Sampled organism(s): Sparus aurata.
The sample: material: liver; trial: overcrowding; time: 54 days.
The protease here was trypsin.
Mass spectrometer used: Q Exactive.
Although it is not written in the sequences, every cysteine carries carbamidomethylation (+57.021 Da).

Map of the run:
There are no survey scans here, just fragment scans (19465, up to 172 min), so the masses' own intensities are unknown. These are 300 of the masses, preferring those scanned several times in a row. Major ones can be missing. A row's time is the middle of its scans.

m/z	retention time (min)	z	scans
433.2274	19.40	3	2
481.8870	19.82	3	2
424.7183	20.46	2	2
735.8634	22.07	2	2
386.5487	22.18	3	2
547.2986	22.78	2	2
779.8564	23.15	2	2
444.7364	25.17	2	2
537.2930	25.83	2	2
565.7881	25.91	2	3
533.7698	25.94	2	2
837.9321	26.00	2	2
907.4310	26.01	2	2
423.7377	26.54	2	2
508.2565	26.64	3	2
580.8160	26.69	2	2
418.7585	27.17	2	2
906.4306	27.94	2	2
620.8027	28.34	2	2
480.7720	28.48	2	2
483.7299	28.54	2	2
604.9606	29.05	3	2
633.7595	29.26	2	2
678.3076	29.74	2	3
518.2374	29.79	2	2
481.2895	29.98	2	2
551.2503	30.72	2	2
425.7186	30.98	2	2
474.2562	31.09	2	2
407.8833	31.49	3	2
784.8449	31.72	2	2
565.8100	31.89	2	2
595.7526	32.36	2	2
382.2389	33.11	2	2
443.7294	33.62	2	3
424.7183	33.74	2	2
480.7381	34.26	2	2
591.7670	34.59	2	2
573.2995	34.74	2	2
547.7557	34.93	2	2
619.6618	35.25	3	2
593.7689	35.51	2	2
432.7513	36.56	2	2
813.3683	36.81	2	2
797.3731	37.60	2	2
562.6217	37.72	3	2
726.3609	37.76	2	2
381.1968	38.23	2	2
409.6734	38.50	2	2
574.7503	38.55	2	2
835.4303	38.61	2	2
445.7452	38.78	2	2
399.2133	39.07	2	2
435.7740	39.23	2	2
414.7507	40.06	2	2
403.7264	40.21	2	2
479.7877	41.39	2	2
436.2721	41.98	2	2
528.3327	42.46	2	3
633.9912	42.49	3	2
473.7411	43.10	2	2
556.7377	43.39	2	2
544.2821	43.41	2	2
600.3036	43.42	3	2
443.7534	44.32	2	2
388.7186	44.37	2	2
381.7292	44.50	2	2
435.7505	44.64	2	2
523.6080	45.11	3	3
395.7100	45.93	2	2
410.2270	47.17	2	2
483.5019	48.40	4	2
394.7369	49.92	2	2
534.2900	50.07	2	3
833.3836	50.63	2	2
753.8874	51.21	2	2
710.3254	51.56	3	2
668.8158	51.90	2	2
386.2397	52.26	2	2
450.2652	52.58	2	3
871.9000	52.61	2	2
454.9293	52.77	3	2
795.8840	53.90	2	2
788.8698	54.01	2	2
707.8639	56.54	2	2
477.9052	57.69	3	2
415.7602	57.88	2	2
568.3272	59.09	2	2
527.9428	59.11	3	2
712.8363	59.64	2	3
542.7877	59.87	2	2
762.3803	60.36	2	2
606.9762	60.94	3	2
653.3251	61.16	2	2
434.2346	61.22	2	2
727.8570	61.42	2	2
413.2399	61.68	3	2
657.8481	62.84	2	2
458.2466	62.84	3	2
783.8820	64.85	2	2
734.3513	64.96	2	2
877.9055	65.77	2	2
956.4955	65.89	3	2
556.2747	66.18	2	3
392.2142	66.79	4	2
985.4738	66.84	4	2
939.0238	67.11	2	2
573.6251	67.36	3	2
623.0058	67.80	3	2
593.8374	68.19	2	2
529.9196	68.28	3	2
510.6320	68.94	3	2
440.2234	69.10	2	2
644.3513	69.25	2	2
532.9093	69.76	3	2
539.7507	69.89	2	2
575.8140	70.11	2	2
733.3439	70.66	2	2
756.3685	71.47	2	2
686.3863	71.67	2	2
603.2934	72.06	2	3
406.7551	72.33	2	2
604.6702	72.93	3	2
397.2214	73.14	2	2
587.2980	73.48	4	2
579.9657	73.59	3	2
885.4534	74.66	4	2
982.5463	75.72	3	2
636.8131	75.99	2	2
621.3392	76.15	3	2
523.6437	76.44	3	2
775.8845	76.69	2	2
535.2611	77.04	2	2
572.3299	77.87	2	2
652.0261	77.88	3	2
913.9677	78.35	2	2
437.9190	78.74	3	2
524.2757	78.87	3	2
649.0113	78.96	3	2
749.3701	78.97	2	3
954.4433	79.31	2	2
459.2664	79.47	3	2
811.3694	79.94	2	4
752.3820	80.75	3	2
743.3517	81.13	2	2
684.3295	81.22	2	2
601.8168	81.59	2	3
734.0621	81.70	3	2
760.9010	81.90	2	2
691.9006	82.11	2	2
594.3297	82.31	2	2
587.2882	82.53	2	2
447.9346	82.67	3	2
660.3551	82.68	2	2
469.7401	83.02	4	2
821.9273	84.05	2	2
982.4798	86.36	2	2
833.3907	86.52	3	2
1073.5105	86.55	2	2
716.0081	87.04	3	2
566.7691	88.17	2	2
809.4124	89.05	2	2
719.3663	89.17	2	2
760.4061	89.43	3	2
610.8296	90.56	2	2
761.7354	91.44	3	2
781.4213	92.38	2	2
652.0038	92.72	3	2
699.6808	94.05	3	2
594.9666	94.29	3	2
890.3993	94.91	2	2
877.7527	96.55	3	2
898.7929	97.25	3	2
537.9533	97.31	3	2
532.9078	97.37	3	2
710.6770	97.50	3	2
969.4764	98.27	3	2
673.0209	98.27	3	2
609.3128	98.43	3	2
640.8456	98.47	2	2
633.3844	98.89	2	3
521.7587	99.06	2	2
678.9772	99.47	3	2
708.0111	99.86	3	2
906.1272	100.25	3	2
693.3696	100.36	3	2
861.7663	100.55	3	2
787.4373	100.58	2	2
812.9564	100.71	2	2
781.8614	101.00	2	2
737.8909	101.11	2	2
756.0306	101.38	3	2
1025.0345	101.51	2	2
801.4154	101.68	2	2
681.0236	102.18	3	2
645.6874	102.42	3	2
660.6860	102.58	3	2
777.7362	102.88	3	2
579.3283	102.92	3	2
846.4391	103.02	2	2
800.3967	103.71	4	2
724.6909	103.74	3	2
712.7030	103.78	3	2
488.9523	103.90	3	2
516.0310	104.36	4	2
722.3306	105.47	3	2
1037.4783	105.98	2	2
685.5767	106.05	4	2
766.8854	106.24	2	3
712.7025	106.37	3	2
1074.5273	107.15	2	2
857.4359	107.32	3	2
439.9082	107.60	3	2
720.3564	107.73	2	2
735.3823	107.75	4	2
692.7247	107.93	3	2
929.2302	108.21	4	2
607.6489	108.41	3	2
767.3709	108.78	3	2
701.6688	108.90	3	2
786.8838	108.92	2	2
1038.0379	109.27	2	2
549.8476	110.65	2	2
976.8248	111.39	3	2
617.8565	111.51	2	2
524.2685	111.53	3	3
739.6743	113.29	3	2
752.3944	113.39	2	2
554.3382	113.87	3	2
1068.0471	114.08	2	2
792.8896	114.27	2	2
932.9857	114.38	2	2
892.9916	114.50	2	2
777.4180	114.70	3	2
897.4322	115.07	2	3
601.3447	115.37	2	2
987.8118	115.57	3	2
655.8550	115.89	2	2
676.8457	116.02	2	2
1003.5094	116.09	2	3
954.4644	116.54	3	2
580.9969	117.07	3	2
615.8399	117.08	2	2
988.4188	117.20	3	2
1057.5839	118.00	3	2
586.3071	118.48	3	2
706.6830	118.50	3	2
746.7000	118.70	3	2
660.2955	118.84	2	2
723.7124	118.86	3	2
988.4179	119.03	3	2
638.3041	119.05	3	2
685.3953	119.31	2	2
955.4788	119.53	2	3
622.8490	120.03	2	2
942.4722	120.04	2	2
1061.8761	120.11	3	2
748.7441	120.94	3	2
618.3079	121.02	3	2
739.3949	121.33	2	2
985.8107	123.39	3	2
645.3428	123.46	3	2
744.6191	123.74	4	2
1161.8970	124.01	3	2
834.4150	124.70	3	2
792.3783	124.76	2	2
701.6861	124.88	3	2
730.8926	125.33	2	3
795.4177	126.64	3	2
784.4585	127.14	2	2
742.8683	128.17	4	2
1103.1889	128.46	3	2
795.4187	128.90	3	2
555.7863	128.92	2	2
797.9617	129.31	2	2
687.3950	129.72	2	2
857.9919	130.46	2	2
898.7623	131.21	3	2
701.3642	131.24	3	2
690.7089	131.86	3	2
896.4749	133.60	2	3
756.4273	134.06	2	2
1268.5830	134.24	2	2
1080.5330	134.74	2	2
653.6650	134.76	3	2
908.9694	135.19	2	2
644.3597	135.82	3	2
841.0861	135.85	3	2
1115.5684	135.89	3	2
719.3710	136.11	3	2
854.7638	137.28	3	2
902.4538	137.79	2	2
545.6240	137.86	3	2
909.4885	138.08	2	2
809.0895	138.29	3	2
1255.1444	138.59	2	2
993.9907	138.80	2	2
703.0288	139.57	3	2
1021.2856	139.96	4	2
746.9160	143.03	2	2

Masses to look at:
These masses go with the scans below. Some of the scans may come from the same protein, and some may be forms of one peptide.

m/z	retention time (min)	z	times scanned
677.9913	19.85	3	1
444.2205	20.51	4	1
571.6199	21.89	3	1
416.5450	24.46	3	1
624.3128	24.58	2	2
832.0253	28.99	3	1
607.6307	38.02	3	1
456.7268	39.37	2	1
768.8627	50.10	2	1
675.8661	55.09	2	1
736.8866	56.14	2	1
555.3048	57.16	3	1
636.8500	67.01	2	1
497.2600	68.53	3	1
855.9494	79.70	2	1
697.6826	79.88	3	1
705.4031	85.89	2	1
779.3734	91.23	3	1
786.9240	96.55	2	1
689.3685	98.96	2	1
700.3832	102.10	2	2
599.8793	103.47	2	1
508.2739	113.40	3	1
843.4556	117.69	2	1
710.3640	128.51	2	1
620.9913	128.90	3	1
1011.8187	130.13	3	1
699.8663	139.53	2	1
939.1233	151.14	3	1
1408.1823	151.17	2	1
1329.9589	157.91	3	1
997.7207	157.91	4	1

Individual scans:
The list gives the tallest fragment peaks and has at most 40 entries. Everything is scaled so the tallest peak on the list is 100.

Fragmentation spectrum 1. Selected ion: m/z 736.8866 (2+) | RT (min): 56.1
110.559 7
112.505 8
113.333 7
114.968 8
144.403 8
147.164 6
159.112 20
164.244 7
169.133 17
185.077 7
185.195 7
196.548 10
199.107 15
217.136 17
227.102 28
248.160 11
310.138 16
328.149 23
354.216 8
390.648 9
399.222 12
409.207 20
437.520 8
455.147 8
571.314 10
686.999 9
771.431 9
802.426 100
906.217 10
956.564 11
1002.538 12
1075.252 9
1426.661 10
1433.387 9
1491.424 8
Rank 1: LMPETVPAGTVETK (60%)
Source protein: Mitochondrial glutamate carrier 1 (slc25a22a, A0A671WQK7), if the peptide is right
Explained peaks:
* 248.160 = y2+
* 802.426 = y8+
* 1002.538 = y10+
* 217.136 = a2+
* 310.138 = int(PET-H2O)
* 328.149 = int(PET)

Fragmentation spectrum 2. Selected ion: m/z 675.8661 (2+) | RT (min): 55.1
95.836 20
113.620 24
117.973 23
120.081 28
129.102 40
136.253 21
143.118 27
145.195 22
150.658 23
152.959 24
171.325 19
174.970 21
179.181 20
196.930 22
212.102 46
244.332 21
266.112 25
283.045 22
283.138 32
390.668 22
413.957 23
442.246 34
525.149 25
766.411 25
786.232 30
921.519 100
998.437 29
Rank 1: NPAFPVGSHVIGR (90%)
Source protein: Prostaglandin reductase 1 (PTGR1, A0A671UGX6)
Explained peaks:
* 921.519 = y9+
* 212.102 = b2+
* 283.138 = b3+
* 266.112 = b3-NH3+
* 120.081 = Imm-F

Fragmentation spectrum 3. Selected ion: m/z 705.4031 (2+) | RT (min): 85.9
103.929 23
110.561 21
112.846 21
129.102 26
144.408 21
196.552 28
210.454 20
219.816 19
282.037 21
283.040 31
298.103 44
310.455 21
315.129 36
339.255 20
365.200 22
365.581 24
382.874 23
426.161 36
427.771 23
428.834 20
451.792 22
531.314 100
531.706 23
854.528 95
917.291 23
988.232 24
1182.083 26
Rank 1: QGEQIPLIPSTVK (90%)
Source protein: Monoacylglycerol lipase ABHD6a (ABHD6a, A0A023I9D3)
Explained peaks:
* 531.314 = y5+
* 854.528 = y8+
* 427.771 = y8++
* 315.129 = b3+
* 129.102 = y1-H2O+
* 298.103 = b3-NH3+
* 426.161 = b4-NH3+

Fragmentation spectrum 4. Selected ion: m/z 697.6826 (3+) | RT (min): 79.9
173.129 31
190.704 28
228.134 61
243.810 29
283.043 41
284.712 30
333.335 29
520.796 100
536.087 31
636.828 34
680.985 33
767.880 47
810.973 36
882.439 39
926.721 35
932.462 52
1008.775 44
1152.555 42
Rank 1: LNTDIYESDPELEQIRR (60%)
Source protein: Acireductone dioxygenase (ADI1, A0A671VV66), if the peptide is right
Explained peaks:
* 520.796 = y8++
* 767.880 = y12++
* 932.462 = y15++
* 228.134 = b2+

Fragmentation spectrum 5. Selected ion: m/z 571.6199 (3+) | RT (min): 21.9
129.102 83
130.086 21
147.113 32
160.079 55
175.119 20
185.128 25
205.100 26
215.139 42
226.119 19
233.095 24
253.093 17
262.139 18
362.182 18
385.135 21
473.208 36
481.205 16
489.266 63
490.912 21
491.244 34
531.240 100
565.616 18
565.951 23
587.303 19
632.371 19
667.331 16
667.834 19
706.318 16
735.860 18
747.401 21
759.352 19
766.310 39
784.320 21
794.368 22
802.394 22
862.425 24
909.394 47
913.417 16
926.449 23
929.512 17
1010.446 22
Rank 1: EIHDLDKDDESLRK (90%)
Source protein: Rho GDP-dissociation inhibitor 1 (ARHGDIA, A0A671TK89)
Explained peaks:
* 147.113 = y1+
* 632.371 = y5+
* 747.401 = y6+
* 862.425 = y7+
* 667.331 = y11++
* 735.860 = y12++
* 490.912 = y12+++
* 129.102 = y1-H2O+
* 130.086 = y1-NH3+
* 362.182 = b3-H2O+
* 215.139 = a2+
* 565.616 = p-H2O+++
* 481.205 = int(HDLD)
* 491.244 = y12+++ 13C
* 565.951 = p-H2O+++ 13C
* 667.834 = y11++ 13C
Likely co-fragmented peptide: MTDSSMPSASK, 2+, precursor 571.25. Ions: b2+ 233.095, y5+ 489.266, y8+ 794.368, y9+ 909.394, y10+ 1010.446

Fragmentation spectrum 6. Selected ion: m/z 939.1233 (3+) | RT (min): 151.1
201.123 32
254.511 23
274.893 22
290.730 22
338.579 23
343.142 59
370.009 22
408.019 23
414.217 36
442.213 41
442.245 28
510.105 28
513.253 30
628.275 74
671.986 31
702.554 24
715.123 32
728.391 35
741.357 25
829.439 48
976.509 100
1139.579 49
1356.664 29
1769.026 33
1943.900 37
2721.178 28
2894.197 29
Rank 1: TLRDIETFYNTTVEEMPMNVADLL (60%)
Source protein: RNA helicase (LOC115589498, A0A671XKQ0), if the peptide is right
Explained peaks:
* 728.391 = b6+
* 829.439 = b7+
* 976.509 = b8+
* 1139.579 = b9+
* 1943.900 = b16+
* 343.142 = int(PMN)
* 442.213 = int(PMNV)
* 628.275 = int(PMNVAD)

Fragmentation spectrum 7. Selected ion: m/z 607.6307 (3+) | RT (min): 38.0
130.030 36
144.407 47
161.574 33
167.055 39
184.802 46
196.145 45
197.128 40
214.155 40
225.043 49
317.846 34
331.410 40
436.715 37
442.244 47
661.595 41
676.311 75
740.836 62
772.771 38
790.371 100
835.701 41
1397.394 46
Rank 1: QIVEEEEEVNYRQR (60%)
Source protein: iodotyrosine deiodinase (IYD, A0A671WAA7), if the peptide is right
Explained peaks:
* 676.311 = y10++
* 740.836 = y11++
* 790.371 = y12++
* 442.244 = y3-NH3+
* 214.155 = a2+

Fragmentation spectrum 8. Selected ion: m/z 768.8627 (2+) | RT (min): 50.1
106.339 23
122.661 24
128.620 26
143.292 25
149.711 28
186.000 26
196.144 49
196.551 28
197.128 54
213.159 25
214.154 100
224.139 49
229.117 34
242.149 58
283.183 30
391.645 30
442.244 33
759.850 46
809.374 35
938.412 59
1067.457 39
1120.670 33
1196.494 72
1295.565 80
Rank 1: QIVEEEEEVNYR (90%)
Source protein: iodotyrosine deiodinase (IYD, A0A671WAA7)
Explained peaks:
* 809.374 = y6+
* 938.412 = y7+
* 1067.457 = y8+
* 1196.494 = y9+
* 1295.565 = y10+
* 242.149 = b2+
* 224.139 = b2-H2O+
* 214.154 = a2+
* 759.850 = p-H2O++
* 213.159 = int(IV)
* 229.117 = int(VE)

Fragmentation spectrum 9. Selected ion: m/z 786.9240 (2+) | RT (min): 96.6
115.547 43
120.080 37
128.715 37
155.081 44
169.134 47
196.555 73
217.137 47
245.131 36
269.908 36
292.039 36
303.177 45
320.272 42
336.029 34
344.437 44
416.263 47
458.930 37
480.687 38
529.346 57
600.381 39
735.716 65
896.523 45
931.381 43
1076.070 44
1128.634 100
Rank 1: LMAEGQETLALIQR (90%)
Source protein: Complex 1 LYR protein domain-containing protein (lyrm4, A0A671WQ45)
Explained peaks:
* 303.177 = y2+
* 416.263 = y3+
* 529.346 = y4+
* 600.381 = y5+
* 1128.634 = y10+
* 245.131 = b2+
* 217.137 = a2+

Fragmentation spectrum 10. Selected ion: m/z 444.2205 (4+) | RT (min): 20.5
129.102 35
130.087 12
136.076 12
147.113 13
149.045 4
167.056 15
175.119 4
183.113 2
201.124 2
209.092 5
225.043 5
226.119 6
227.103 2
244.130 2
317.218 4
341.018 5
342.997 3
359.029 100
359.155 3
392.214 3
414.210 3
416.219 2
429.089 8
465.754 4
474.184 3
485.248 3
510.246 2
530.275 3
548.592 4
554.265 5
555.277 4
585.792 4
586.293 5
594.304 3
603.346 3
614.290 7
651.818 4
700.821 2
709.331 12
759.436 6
Rank 1: IDKDDQEVDRNEGLK (99%)
Source protein: small monomeric GTPase (RAB18, A0A671V167)
Explained peaks:
* 147.113 = y1+
* 317.218 = y3+
* 416.219 = y7++
* 465.754 = y8++
* 530.275 = y9++
* 594.304 = y10++
* 651.818 = y11++
* 709.331 = y12++
* 554.265 = y14+++
* 129.102 = y1-H2O+
* 130.087 = y1-NH3+
* 585.792 = y10-NH3++
* 700.821 = y12-NH3++
* 201.124 = a2+
* 359.155 = int(DKD)
* 474.184 = int(DKDD)
* 485.248 = int(VDRN)
* 586.293 = y10-NH3++ 13C

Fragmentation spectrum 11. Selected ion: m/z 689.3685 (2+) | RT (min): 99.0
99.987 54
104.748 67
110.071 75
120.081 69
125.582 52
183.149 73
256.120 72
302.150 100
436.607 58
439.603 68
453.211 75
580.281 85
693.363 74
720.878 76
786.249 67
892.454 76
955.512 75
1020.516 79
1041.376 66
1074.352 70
Rank 1: LPFGAAQIGNSFR (90%)
Source protein: Glycine--tRNA ligase (GARS1, A0A671WF47)
Explained peaks:
* 580.281 = y5+
* 693.363 = y6+
* 892.454 = y8+
* 1020.516 = y10+
* 183.149 = a2+
* 302.150 = int(PFG)
* 120.081 = Imm-F

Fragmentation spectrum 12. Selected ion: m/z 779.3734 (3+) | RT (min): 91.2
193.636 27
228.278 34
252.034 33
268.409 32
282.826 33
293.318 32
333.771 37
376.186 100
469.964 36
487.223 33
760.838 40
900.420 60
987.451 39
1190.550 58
Rank 1: IDFLVNNGGGQFSSPAEHMTSK (60%)
Source protein: Peroxisomal trans-2-enoyl-CoA reductase (PECR, A0A671YLE6), if the peptide is right
Explained peaks:
* 900.420 = y8+
* 987.451 = y9+
* 760.838 = y15++
* 376.186 = b3+

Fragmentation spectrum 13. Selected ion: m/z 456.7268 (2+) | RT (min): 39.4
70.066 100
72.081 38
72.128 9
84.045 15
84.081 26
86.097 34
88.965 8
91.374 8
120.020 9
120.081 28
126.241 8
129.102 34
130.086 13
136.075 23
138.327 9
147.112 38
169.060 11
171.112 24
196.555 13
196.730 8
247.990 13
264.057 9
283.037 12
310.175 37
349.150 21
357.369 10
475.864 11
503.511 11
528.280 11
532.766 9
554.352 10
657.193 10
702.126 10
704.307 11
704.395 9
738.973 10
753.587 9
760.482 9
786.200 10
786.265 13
Rank 1: no confident match

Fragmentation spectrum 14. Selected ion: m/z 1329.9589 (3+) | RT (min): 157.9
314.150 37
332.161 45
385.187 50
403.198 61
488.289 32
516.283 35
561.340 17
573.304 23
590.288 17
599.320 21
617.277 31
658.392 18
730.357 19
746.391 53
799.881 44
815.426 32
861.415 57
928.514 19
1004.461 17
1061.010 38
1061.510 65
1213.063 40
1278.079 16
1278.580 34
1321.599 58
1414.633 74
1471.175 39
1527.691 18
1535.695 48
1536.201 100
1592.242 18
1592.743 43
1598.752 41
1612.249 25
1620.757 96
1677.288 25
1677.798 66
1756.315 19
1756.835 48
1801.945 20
Rank 1: MTPFSALGLELWSMTSDIFFDNFFITDDRNTAER (90%)
Source protein: Calnexin (CANX, A0A671UDM8)
Explained peaks:
* 590.288 = y5+
* 746.391 = y6+
* 861.415 = y7+
* 1598.752 = y13+
* 799.881 = y13++
* 1004.461 = y16++
* 1061.010 = y17++
* 1278.079 = y21++
* 1321.599 = y22++
* 1414.633 = y23++
* 1471.175 = y24++
* 1535.695 = y25++
* 1592.242 = y26++
* 1620.757 = y27++
* 1677.288 = y28++
* 1756.315 = y30++
* 1612.249 = y27-NH3++
* 617.277 = b6-H2O+
* 730.357 = b7-H2O+
* 314.150 = int(PFS-H2O)
* 332.161 = int(PFS)
* 403.198 = int(PFSA)
* 516.283 = int(PFSAL)
* 573.304 = int(PFSALG)
* 1061.510 = y17++ 13C
* 1278.580 = y21++ 13C
* 1536.201 = y25++ 13C
* 1592.743 = y26++ 13C
* 1677.798 = y28++ 13C

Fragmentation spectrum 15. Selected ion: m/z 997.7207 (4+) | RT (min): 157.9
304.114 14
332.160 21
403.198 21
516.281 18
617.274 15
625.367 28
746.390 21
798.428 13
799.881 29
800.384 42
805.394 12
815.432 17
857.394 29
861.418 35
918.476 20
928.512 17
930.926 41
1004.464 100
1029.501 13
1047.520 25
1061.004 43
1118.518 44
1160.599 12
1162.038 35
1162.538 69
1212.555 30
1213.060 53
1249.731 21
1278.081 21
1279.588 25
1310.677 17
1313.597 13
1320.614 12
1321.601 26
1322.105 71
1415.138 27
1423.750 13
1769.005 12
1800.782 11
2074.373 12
Same neutral mass as scan 14, in a different charge state and at about the same time. Recurring here: scan 14's y6+, y7+, y13++, y16++, y17++, y21++ and y22++.
Rank 1: MTPFSALGLELWSMTSDIFFDNFFITDDRNTAER (90%)
Source protein: Calnexin (CANX, A0A671UDM8)
Explained peaks:
* 746.390 = y6+
* 861.418 = y7+
* 799.881 = y13++
* 857.394 = y14++
* 930.926 = y15++
* 1004.464 = y16++
* 1061.004 = y17++
* 1118.518 = y18++
* 1162.038 = y19++
* 1212.555 = y20++
* 1278.081 = y21++
* 1321.601 = y22++
* 805.394 = b8+
* 918.476 = b9+
* 1047.520 = b10+
* 1160.599 = b11+
* 1320.614 = y11-NH3+
* 617.274 = b6-H2O+
* 1029.501 = b10-H2O+
* 304.114 = int(TSD)
* 332.160 = int(PFS)
* 403.198 = int(PFSA)
* 516.281 = int(PFSAL)
* 800.384 = y13++ 13C
* 1162.538 = y19++ 13C
* 1213.060 = y20++ 13C
* 1322.105 = y22++ 13C

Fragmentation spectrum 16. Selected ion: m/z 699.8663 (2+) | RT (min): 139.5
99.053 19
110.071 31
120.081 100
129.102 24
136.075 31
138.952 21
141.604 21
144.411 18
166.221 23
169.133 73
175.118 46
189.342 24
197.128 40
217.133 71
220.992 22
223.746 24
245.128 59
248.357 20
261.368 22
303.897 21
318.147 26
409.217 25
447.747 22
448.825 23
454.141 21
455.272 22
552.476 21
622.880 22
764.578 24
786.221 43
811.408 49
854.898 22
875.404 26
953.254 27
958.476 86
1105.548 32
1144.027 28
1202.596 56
Rank 1: PVPFFGTMLAYR (99%)
Source protein: Cytochrome P450 3A (LOC115579252, A0A671TVE8)
Explained peaks:
* 175.118 = y1+
* 409.217 = y3+
* 811.408 = y7+
* 958.476 = y8+
* 1105.548 = y9+
* 1202.596 = y10+
* 197.128 = b2+
* 169.133 = a2+
* 217.133 = int(PF-CO)
* 245.128 = int(PF)
* 120.081 = Imm-F
* 136.075 = Imm-Y

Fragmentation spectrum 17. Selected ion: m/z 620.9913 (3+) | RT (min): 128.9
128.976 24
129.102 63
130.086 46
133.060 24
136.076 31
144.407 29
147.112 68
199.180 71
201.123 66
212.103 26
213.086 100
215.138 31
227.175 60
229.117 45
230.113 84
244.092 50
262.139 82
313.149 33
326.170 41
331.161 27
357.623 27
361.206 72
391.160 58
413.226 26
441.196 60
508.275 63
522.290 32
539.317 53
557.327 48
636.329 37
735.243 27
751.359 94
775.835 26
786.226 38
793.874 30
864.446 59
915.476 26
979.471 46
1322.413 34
Rank 1: LLTQTPDLDLDQFVDK (99%)
Source protein: Calnexin (CANX, A0A671UDM8)
Explained peaks:
* 147.112 = y1+
* 262.139 = y2+
* 361.206 = y3+
* 508.275 = y4+
* 636.329 = y5+
* 751.359 = y6+
* 864.446 = y7+
* 979.471 = y8+
* 227.175 = b2+
* 557.327 = b5+
* 129.102 = y1-H2O+
* 130.086 = y1-NH3+
* 539.317 = b5-H2O+
* 199.180 = a2+
* 201.123 = int(DL-CO)
* 212.103 = int(TQ-H2O)
* 213.086 = int(PD)
* 215.138 = int(LT)
* 229.117 = int(DL)
* 230.113 = int(TQ)
* 244.092 = int(DQ)
* 313.149 = int(TQT-H2O)
* 326.170 = int(PDL)
* 331.161 = int(TQT)
* 391.160 = int(DQF)
* 441.196 = int(PDLD)

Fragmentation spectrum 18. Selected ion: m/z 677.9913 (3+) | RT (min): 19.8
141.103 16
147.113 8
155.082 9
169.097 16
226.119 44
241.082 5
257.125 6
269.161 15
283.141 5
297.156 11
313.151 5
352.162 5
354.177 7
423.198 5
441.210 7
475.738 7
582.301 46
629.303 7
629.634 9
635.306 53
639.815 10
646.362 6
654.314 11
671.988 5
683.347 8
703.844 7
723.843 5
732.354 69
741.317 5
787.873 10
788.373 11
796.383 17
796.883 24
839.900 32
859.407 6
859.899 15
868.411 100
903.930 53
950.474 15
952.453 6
Rank 1: AGPAGSQGQDGRP(+15.99)GPP(+15.99)GPSGPR (60%); or AGPAGSQGQDGRP(+15.99)GPPGPSGP(+15.99)R (5%); or AGPAGSQGQDGRP(+15.99)GPPGP(+15.99)SGPR (5%)
The site of the modification is ambiguous.
Source protein: Collagen, type I, alpha 1b (COL1A1, A0A671YFV1), if the peptide is right
Explained peaks (best match):
* 683.347 = y7+
* 950.474 = y10+
* 475.738 = y10++
* 582.301 = y12++
* 639.815 = y13++
* 703.844 = y14++
* 732.354 = y15++
* 796.383 = y16++
* 839.900 = y17++
* 868.411 = y18++
* 903.930 = y19++
* 952.453 = y20++
* 635.306 = y20+++
* 654.314 = y21+++
* 226.119 = b3+
* 297.156 = b4+
* 354.177 = b5+
* 441.210 = b6+
* 723.843 = y15-NH3++
* 787.873 = y16-NH3++
* 859.407 = y18-H2O++
* 859.899 = y18-NH3++
* 423.198 = b6-H2O+
* 269.161 = a4+
* 671.988 = p-H2O+++
* 141.103 = int(PA-CO)
* 155.082 = int(GP)
* 169.097 = int(PA)
* 283.141 = int(GPAG)
* 313.151 = int(PAGS)
* 788.373 = y16-NH3++ 13C
* 796.883 = y16++ 13C

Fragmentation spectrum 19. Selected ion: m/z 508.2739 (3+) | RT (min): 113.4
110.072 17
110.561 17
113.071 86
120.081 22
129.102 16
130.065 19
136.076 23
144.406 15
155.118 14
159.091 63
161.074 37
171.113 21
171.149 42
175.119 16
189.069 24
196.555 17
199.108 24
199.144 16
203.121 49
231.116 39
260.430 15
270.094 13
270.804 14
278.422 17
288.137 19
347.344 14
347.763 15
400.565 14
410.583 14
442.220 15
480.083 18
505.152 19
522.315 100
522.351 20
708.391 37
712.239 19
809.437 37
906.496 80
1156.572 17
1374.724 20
Rank 1: GMVVMVPTWPLHR (99%)
Source protein: a variant or close relative of Cytochrome P450 3A (LOC115579252, A0A671TVE8)
Explained peaks:
* 175.119 = y1+
* 522.315 = y4+
* 708.391 = y5+
* 809.437 = y6+
* 906.496 = y7+
* 189.069 = b2+
* 288.137 = b3+
* 161.074 = a2+
* 110.072 = Imm-H
* 159.091 = Imm-W

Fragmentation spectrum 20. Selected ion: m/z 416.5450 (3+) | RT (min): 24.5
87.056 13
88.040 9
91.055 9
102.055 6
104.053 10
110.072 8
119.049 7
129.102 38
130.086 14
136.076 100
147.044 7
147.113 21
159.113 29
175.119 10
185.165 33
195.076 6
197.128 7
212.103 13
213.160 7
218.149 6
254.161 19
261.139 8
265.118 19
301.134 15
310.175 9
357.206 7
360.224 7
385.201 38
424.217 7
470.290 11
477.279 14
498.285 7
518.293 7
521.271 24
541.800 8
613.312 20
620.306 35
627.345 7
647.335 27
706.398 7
Rank 1: RPMIDNPNYK (99%)
Source protein: Calnexin (CANX, A0A671UDM8)
Explained peaks:
* 147.113 = y1+
* 310.175 = y2+
* 424.217 = y3+
* 521.271 = y4+
* 261.139 = y4++
* 254.161 = b2+
* 385.201 = b3+
* 498.285 = b4+
* 613.312 = b5+
* 129.102 = y1-H2O+
* 130.086 = y1-NH3+
* 357.206 = a3+
* 470.290 = a4+
* 212.103 = int(NP)
* 87.056 = Imm-N
* 88.040 = Imm-D
* 104.053 = Imm-M
* 136.076 = Imm-Y

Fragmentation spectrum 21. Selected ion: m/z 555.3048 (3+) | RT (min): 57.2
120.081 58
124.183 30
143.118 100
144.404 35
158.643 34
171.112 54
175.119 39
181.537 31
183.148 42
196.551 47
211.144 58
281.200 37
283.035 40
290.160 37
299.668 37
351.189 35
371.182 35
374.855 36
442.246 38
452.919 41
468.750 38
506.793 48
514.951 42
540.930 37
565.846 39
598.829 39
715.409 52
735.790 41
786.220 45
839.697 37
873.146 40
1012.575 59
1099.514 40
Rank 1: GIEPSPAPLSPSDIKR (90%)
Source protein: Ubiquitin recognition factor in ER-associated degradation protein 1 (UFD1, A0A671TFY7)
Explained peaks:
* 175.119 = y1+
* 715.409 = y6+
* 1012.575 = y9+
* 506.793 = y9++
* 171.112 = b2+
* 143.118 = a2+

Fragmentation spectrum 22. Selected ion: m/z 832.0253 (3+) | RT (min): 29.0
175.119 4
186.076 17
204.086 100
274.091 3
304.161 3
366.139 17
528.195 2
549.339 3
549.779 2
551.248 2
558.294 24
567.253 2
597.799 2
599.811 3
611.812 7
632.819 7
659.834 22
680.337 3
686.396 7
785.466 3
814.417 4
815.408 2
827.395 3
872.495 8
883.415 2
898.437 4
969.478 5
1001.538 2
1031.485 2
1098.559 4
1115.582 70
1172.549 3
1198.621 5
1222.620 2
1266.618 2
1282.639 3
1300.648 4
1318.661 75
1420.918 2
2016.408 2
Rank 1: N(+1378.48)ESVHLFAAK (90%)
Source protein: CD68 molecule (LOC115589632, A0A671URP8)
Explained peaks:
* 549.339 = y5+
* 686.396 = y6+
* 785.466 = y7+
* 872.495 = y8+
* 1001.538 = y9+
* 567.253 = b5+
* 680.337 = b6+
* 827.395 = b7+
* 898.437 = b8+
* 969.478 = b9+
* 186.076 = ox HexNAc-H2O
* 204.086 = ox HexNAc
* 366.139 = ox HexHexNAc
* 528.195 = ox Hex2HexNAc
* 558.294 = Y0++
* 659.834 = Y1++
* 1115.582 = Y0+
* 1318.661 = Y1+

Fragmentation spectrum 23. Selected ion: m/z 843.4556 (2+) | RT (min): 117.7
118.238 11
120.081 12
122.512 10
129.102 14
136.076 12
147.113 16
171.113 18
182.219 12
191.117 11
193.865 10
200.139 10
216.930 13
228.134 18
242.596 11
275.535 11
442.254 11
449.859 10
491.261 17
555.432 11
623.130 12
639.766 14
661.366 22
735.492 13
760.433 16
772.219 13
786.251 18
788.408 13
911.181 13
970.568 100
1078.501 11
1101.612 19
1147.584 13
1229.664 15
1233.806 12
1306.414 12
Rank 1: LNTGAQMPIVGLGTWK (99%)
Source protein: aldose reductase (AKR1B1, A0A671YFB2)
Explained peaks:
* 147.113 = y1+
* 491.261 = y4+
* 661.366 = y6+
* 760.433 = y7+
* 970.568 = y9+
* 1101.612 = y10+
* 1229.664 = y11+
* 228.134 = b2+
* 129.102 = y1-H2O+
* 200.139 = a2+
* 171.113 = int(GL)

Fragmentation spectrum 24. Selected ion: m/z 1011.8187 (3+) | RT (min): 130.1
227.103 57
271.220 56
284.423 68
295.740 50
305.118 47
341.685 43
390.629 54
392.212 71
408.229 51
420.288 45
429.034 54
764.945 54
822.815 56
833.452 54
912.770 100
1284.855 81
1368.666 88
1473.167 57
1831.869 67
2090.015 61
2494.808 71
Rank 1: APEPMGEHFIAESFDRGTLDGWVVSSAK (60%)
Source protein: Calnexin (CANX, A0A671UDM8), if the peptide is right
Explained peaks:
* 392.212 = y4+
* 833.452 = y8+
* 1368.666 = y25++
* 912.770 = y25+++
* 408.229 = y8-H2O++
* 1473.167 = y27-NH3++

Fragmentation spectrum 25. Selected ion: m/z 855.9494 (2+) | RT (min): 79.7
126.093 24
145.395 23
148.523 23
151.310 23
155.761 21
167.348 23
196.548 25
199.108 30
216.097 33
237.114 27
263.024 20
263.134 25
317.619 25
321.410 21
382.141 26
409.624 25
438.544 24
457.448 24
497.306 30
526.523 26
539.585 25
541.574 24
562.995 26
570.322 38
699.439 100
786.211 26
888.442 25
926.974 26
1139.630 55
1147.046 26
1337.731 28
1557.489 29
Rank 1: ASSQPTPEVDPQTILK (60%)
Source protein: Polymerase (DNA-directed), delta interacting protein 3 (poldip3, A0A671UKT3), if the peptide is right
Explained peaks:
* 699.439 = y6+
* 1139.630 = y10+
* 570.322 = y10++
* 1337.731 = y12+

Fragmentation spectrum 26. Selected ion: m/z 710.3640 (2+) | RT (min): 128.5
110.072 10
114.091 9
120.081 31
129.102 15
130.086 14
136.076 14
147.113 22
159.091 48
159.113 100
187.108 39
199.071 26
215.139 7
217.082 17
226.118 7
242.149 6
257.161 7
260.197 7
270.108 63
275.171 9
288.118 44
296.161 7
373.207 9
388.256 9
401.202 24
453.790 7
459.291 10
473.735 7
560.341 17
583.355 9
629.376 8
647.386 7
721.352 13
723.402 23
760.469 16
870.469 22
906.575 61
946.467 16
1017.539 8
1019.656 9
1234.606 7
Rank 1: SVTDFFYTALQK (99%)
Source protein: a variant or close relative of Cytochrome P450 3A (LOC115579252, A0A671TVE8)
Explained peaks:
* 147.113 = y1+
* 275.171 = y2+
* 388.256 = y3+
* 459.291 = y4+
* 560.341 = y5+
* 723.402 = y6+
* 870.469 = y7+
* 1017.539 = y8+
* 187.108 = b2+
* 129.102 = y1-H2O+
* 130.086 = y1-NH3+
* 257.161 = y2-H2O+
* 159.113 = a2+
* 242.149 = int(LQ)
* 120.081 = Imm-F
* 136.076 = Imm-Y
Likely co-fragmented peptide: DTAIIPLLHSVLK, 2+, precursor 710.43. Ions: b2+ 217.082, y2+ 260.197, b3+ 288.118, b4+ 401.202, y5+ 583.355, y8+ 906.575, y9+ 1019.656

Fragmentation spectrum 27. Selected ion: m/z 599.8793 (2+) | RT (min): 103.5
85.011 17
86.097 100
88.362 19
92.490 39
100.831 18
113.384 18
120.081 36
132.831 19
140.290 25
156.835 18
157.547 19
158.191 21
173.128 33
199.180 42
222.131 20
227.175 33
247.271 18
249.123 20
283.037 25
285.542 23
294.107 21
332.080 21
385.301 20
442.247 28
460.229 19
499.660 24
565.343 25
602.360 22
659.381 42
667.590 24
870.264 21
Rank 1: IITVIGSGLIGR (90%)
Source protein: Crystallin, lambda 1 (CRYL1, A0A671UE50)
Explained peaks:
* 602.360 = y6+
* 659.381 = y7+
* 227.175 = b2+
* 199.180 = a2+
* 86.097 = Imm-L/I

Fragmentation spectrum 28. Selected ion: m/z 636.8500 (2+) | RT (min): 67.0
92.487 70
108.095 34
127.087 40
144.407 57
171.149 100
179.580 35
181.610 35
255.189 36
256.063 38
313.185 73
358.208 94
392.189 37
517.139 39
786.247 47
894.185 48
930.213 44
Rank 1: VVNVVQFEPNK (60%)
Source protein: Glycine--tRNA ligase (GARS1, A0A671WF47), if the peptide is right
Explained peaks:
* 358.208 = y3+
* 313.185 = b3+
* 171.149 = a2+

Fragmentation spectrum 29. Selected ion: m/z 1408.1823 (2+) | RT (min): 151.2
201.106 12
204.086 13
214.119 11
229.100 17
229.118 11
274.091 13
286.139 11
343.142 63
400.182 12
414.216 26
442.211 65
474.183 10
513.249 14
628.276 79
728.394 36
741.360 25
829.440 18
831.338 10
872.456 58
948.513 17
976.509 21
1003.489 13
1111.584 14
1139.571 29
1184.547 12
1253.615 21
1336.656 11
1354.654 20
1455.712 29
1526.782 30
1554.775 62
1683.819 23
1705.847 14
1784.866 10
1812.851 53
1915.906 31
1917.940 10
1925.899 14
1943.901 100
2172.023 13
Rank 1: TLRDIETFYNTTVEEMPMNVADLL (99%)
Source protein: RNA helicase (LOC115589498, A0A671XKQ0)
Explained peaks:
* 872.456 = y8+
* 1003.489 = y9+
* 728.394 = b6+
* 829.440 = b7+
* 976.509 = b8+
* 1139.571 = b9+
* 1253.615 = b10+
* 1354.654 = b11+
* 1455.712 = b12+
* 1554.775 = b13+
* 1683.819 = b14+
* 1812.851 = b15+
* 1943.901 = b16+
* 1336.656 = b11-H2O+
* 1925.899 = b16-H2O+
* 1184.547 = b20-NH3++
* 948.513 = a8+
* 1526.782 = a13+
* 1784.866 = a15+
* 1915.906 = a16+
* 201.106 = int(MP-CO)
* 214.119 = int(NV)
* 229.100 = int(MP)
* 229.118 = int(DI)
* 286.139 = int(VAD)
* 343.142 = int(PMN)
* 400.182 = int(NVAD)
* 442.211 = int(PMNV)
* 474.183 = int(MPMN)
* 513.249 = int(PMNVA)
* 628.276 = int(PMNVAD)

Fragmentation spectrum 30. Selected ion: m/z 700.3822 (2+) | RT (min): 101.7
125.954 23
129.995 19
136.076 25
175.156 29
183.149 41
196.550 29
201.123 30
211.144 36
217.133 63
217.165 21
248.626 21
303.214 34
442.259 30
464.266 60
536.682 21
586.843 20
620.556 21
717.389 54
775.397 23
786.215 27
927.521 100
Rank 1: none found

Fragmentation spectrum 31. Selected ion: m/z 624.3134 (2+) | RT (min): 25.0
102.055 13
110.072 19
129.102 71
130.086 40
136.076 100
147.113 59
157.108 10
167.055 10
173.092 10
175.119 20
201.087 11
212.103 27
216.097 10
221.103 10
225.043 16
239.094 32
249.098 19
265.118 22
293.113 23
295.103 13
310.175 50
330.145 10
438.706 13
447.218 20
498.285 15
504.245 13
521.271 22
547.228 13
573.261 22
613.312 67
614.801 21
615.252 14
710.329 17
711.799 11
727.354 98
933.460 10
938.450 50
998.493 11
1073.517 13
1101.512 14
The same neutral mass as scan 20, at another charge and at about the same time. Shared peaks include that scan's b4+, b5+, y1+, y2+ and y4+.
Rank 1: RPMIDNPNYK (99%)
Source protein: Calnexin (CANX, A0A671UDM8)
Explained peaks:
* 147.113 = y1+
* 310.175 = y2+
* 521.271 = y4+
* 498.285 = b4+
* 613.312 = b5+
* 727.354 = b6+
* 938.450 = b8+
* 1101.512 = b9+
* 129.102 = y1-H2O+
* 130.086 = y1-NH3+
* 504.245 = y4-NH3+
* 1073.517 = y9-H2O+
* 710.329 = b6-NH3+
* 212.103 = int(NP)
* 136.076 = Imm-Y

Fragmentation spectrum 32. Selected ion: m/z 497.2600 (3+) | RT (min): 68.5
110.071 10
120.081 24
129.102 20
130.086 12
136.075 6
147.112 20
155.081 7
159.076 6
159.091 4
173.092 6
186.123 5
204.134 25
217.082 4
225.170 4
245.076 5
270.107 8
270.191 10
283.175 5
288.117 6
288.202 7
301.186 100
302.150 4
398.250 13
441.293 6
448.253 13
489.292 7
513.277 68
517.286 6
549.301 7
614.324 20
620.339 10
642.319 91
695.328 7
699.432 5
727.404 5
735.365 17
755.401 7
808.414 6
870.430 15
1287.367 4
Rank 1: RLQDEIDATFPGK (99%)
Source protein: Cytochrome P450 3A (LOC115579252, A0A671TVE8)
Explained peaks:
* 147.112 = y1+
* 204.134 = y2+
* 301.186 = y3+
* 448.253 = y4+
* 549.301 = y5+
* 620.339 = y6+
* 735.365 = y7+
* 270.191 = b2+
* 398.250 = b3+
* 513.277 = b4+
* 642.319 = b5+
* 755.401 = b6+
* 870.430 = b7+
* 129.102 = y1-H2O+
* 130.086 = y1-NH3+
* 186.123 = y2-H2O+
* 283.175 = y3-H2O+
* 614.324 = a5+
* 727.404 = a6+
* 155.081 = int(PG)
* 173.092 = int(AT)
* 217.082 = int(DE-CO)
* 245.076 = int(DE)
* 270.107 = int(DAT-H2O)
* 288.117 = int(DAT)
* 302.150 = int(FPG)
* 120.081 = Imm-F

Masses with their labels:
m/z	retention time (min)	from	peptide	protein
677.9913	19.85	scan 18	AGPAGSQGQDGRP(+15.99)GPP(+15.99)GPSGPR (uncertain)	COL1A1, if the peptide is right
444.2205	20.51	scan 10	IDKDDQEVDRNEGLK	RAB18
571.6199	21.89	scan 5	EIHDLDKDDESLRK	ARHGDIA
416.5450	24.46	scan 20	RPMIDNPNYK	CANX
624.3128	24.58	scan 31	RPMIDNPNYK	CANX
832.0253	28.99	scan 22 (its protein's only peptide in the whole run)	N(+1378.48)ESVHLFAAK	CD68 molecule (A0A671URP8) (rests on one peptide)
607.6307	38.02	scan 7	QIVEEEEEVNYRQR (uncertain)	IYD, if the peptide is right
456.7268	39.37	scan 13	unknown	-
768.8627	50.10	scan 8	QIVEEEEEVNYR	IYD
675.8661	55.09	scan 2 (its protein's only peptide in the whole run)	NPAFPVGSHVIGR	PTGR1 (rests on one peptide)
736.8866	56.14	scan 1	LMPETVPAGTVETK (uncertain)	slc25a22a, if the peptide is right
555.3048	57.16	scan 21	GIEPSPAPLSPSDIKR	UFD1
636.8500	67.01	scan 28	VVNVVQFEPNK (uncertain)	GARS1, if the peptide is right
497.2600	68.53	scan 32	RLQDEIDATFPGK	Cytochrome P450 3A (A0A671TVE8)
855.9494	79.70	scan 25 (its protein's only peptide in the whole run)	ASSQPTPEVDPQTILK (uncertain)	poldip3, if the peptide is right (rests on one peptide)
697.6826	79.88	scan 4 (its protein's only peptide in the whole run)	LNTDIYESDPELEQIRR (uncertain)	ADI1, if the peptide is right (rests on one peptide)
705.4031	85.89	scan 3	QGEQIPLIPSTVK	ABHD6a
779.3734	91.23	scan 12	IDFLVNNGGGQFSSPAEHMTSK (uncertain)	PECR, if the peptide is right
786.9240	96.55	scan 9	LMAEGQETLALIQR	lyrm4
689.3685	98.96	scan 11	LPFGAAQIGNSFR	GARS1
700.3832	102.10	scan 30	unknown	-
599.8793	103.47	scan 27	IITVIGSGLIGR	CRYL1
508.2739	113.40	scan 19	GMVVMVPTWPLHR	a variant or close relative of Cytochrome P450 3A (A0A671TVE8)
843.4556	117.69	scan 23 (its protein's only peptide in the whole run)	LNTGAQMPIVGLGTWK	AKR1B1 (rests on one peptide)
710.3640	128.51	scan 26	SVTDFFYTALQK	a variant or close relative of Cytochrome P450 3A (A0A671TVE8)
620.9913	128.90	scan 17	LLTQTPDLDLDQFVDK	CANX
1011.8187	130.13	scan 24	APEPMGEHFIAESFDRGTLDGWVVSSAK (uncertain)	CANX, if the peptide is right
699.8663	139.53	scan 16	PVPFFGTMLAYR	Cytochrome P450 3A (A0A671TVE8)
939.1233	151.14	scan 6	TLRDIETFYNTTVEEMPMNVADLL (uncertain)	RNA helicase (A0A671XKQ0), if the peptide is right
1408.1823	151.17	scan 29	TLRDIETFYNTTVEEMPMNVADLL	RNA helicase (A0A671XKQ0)
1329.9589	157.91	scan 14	MTPFSALGLELWSMTSDIFFDNFFITDDRNTAER	CANX
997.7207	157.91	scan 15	MTPFSALGLELWSMTSDIFFDNFFITDDRNTAER	CANX

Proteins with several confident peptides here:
- Scans 14, 15, 17, 20 and 31: 3 peptides of Calnexin (CANX, A0A671UDM8). These scans cover residues 187-202, 391-400 and 436-469 of its 611 residues. Scan 24 may belong here too.
- Scans 16, 19, 26 and 32: 4 peptides of Cytochrome P450 3A (LOC115579252, A0A671TVE8) or of its close relatives.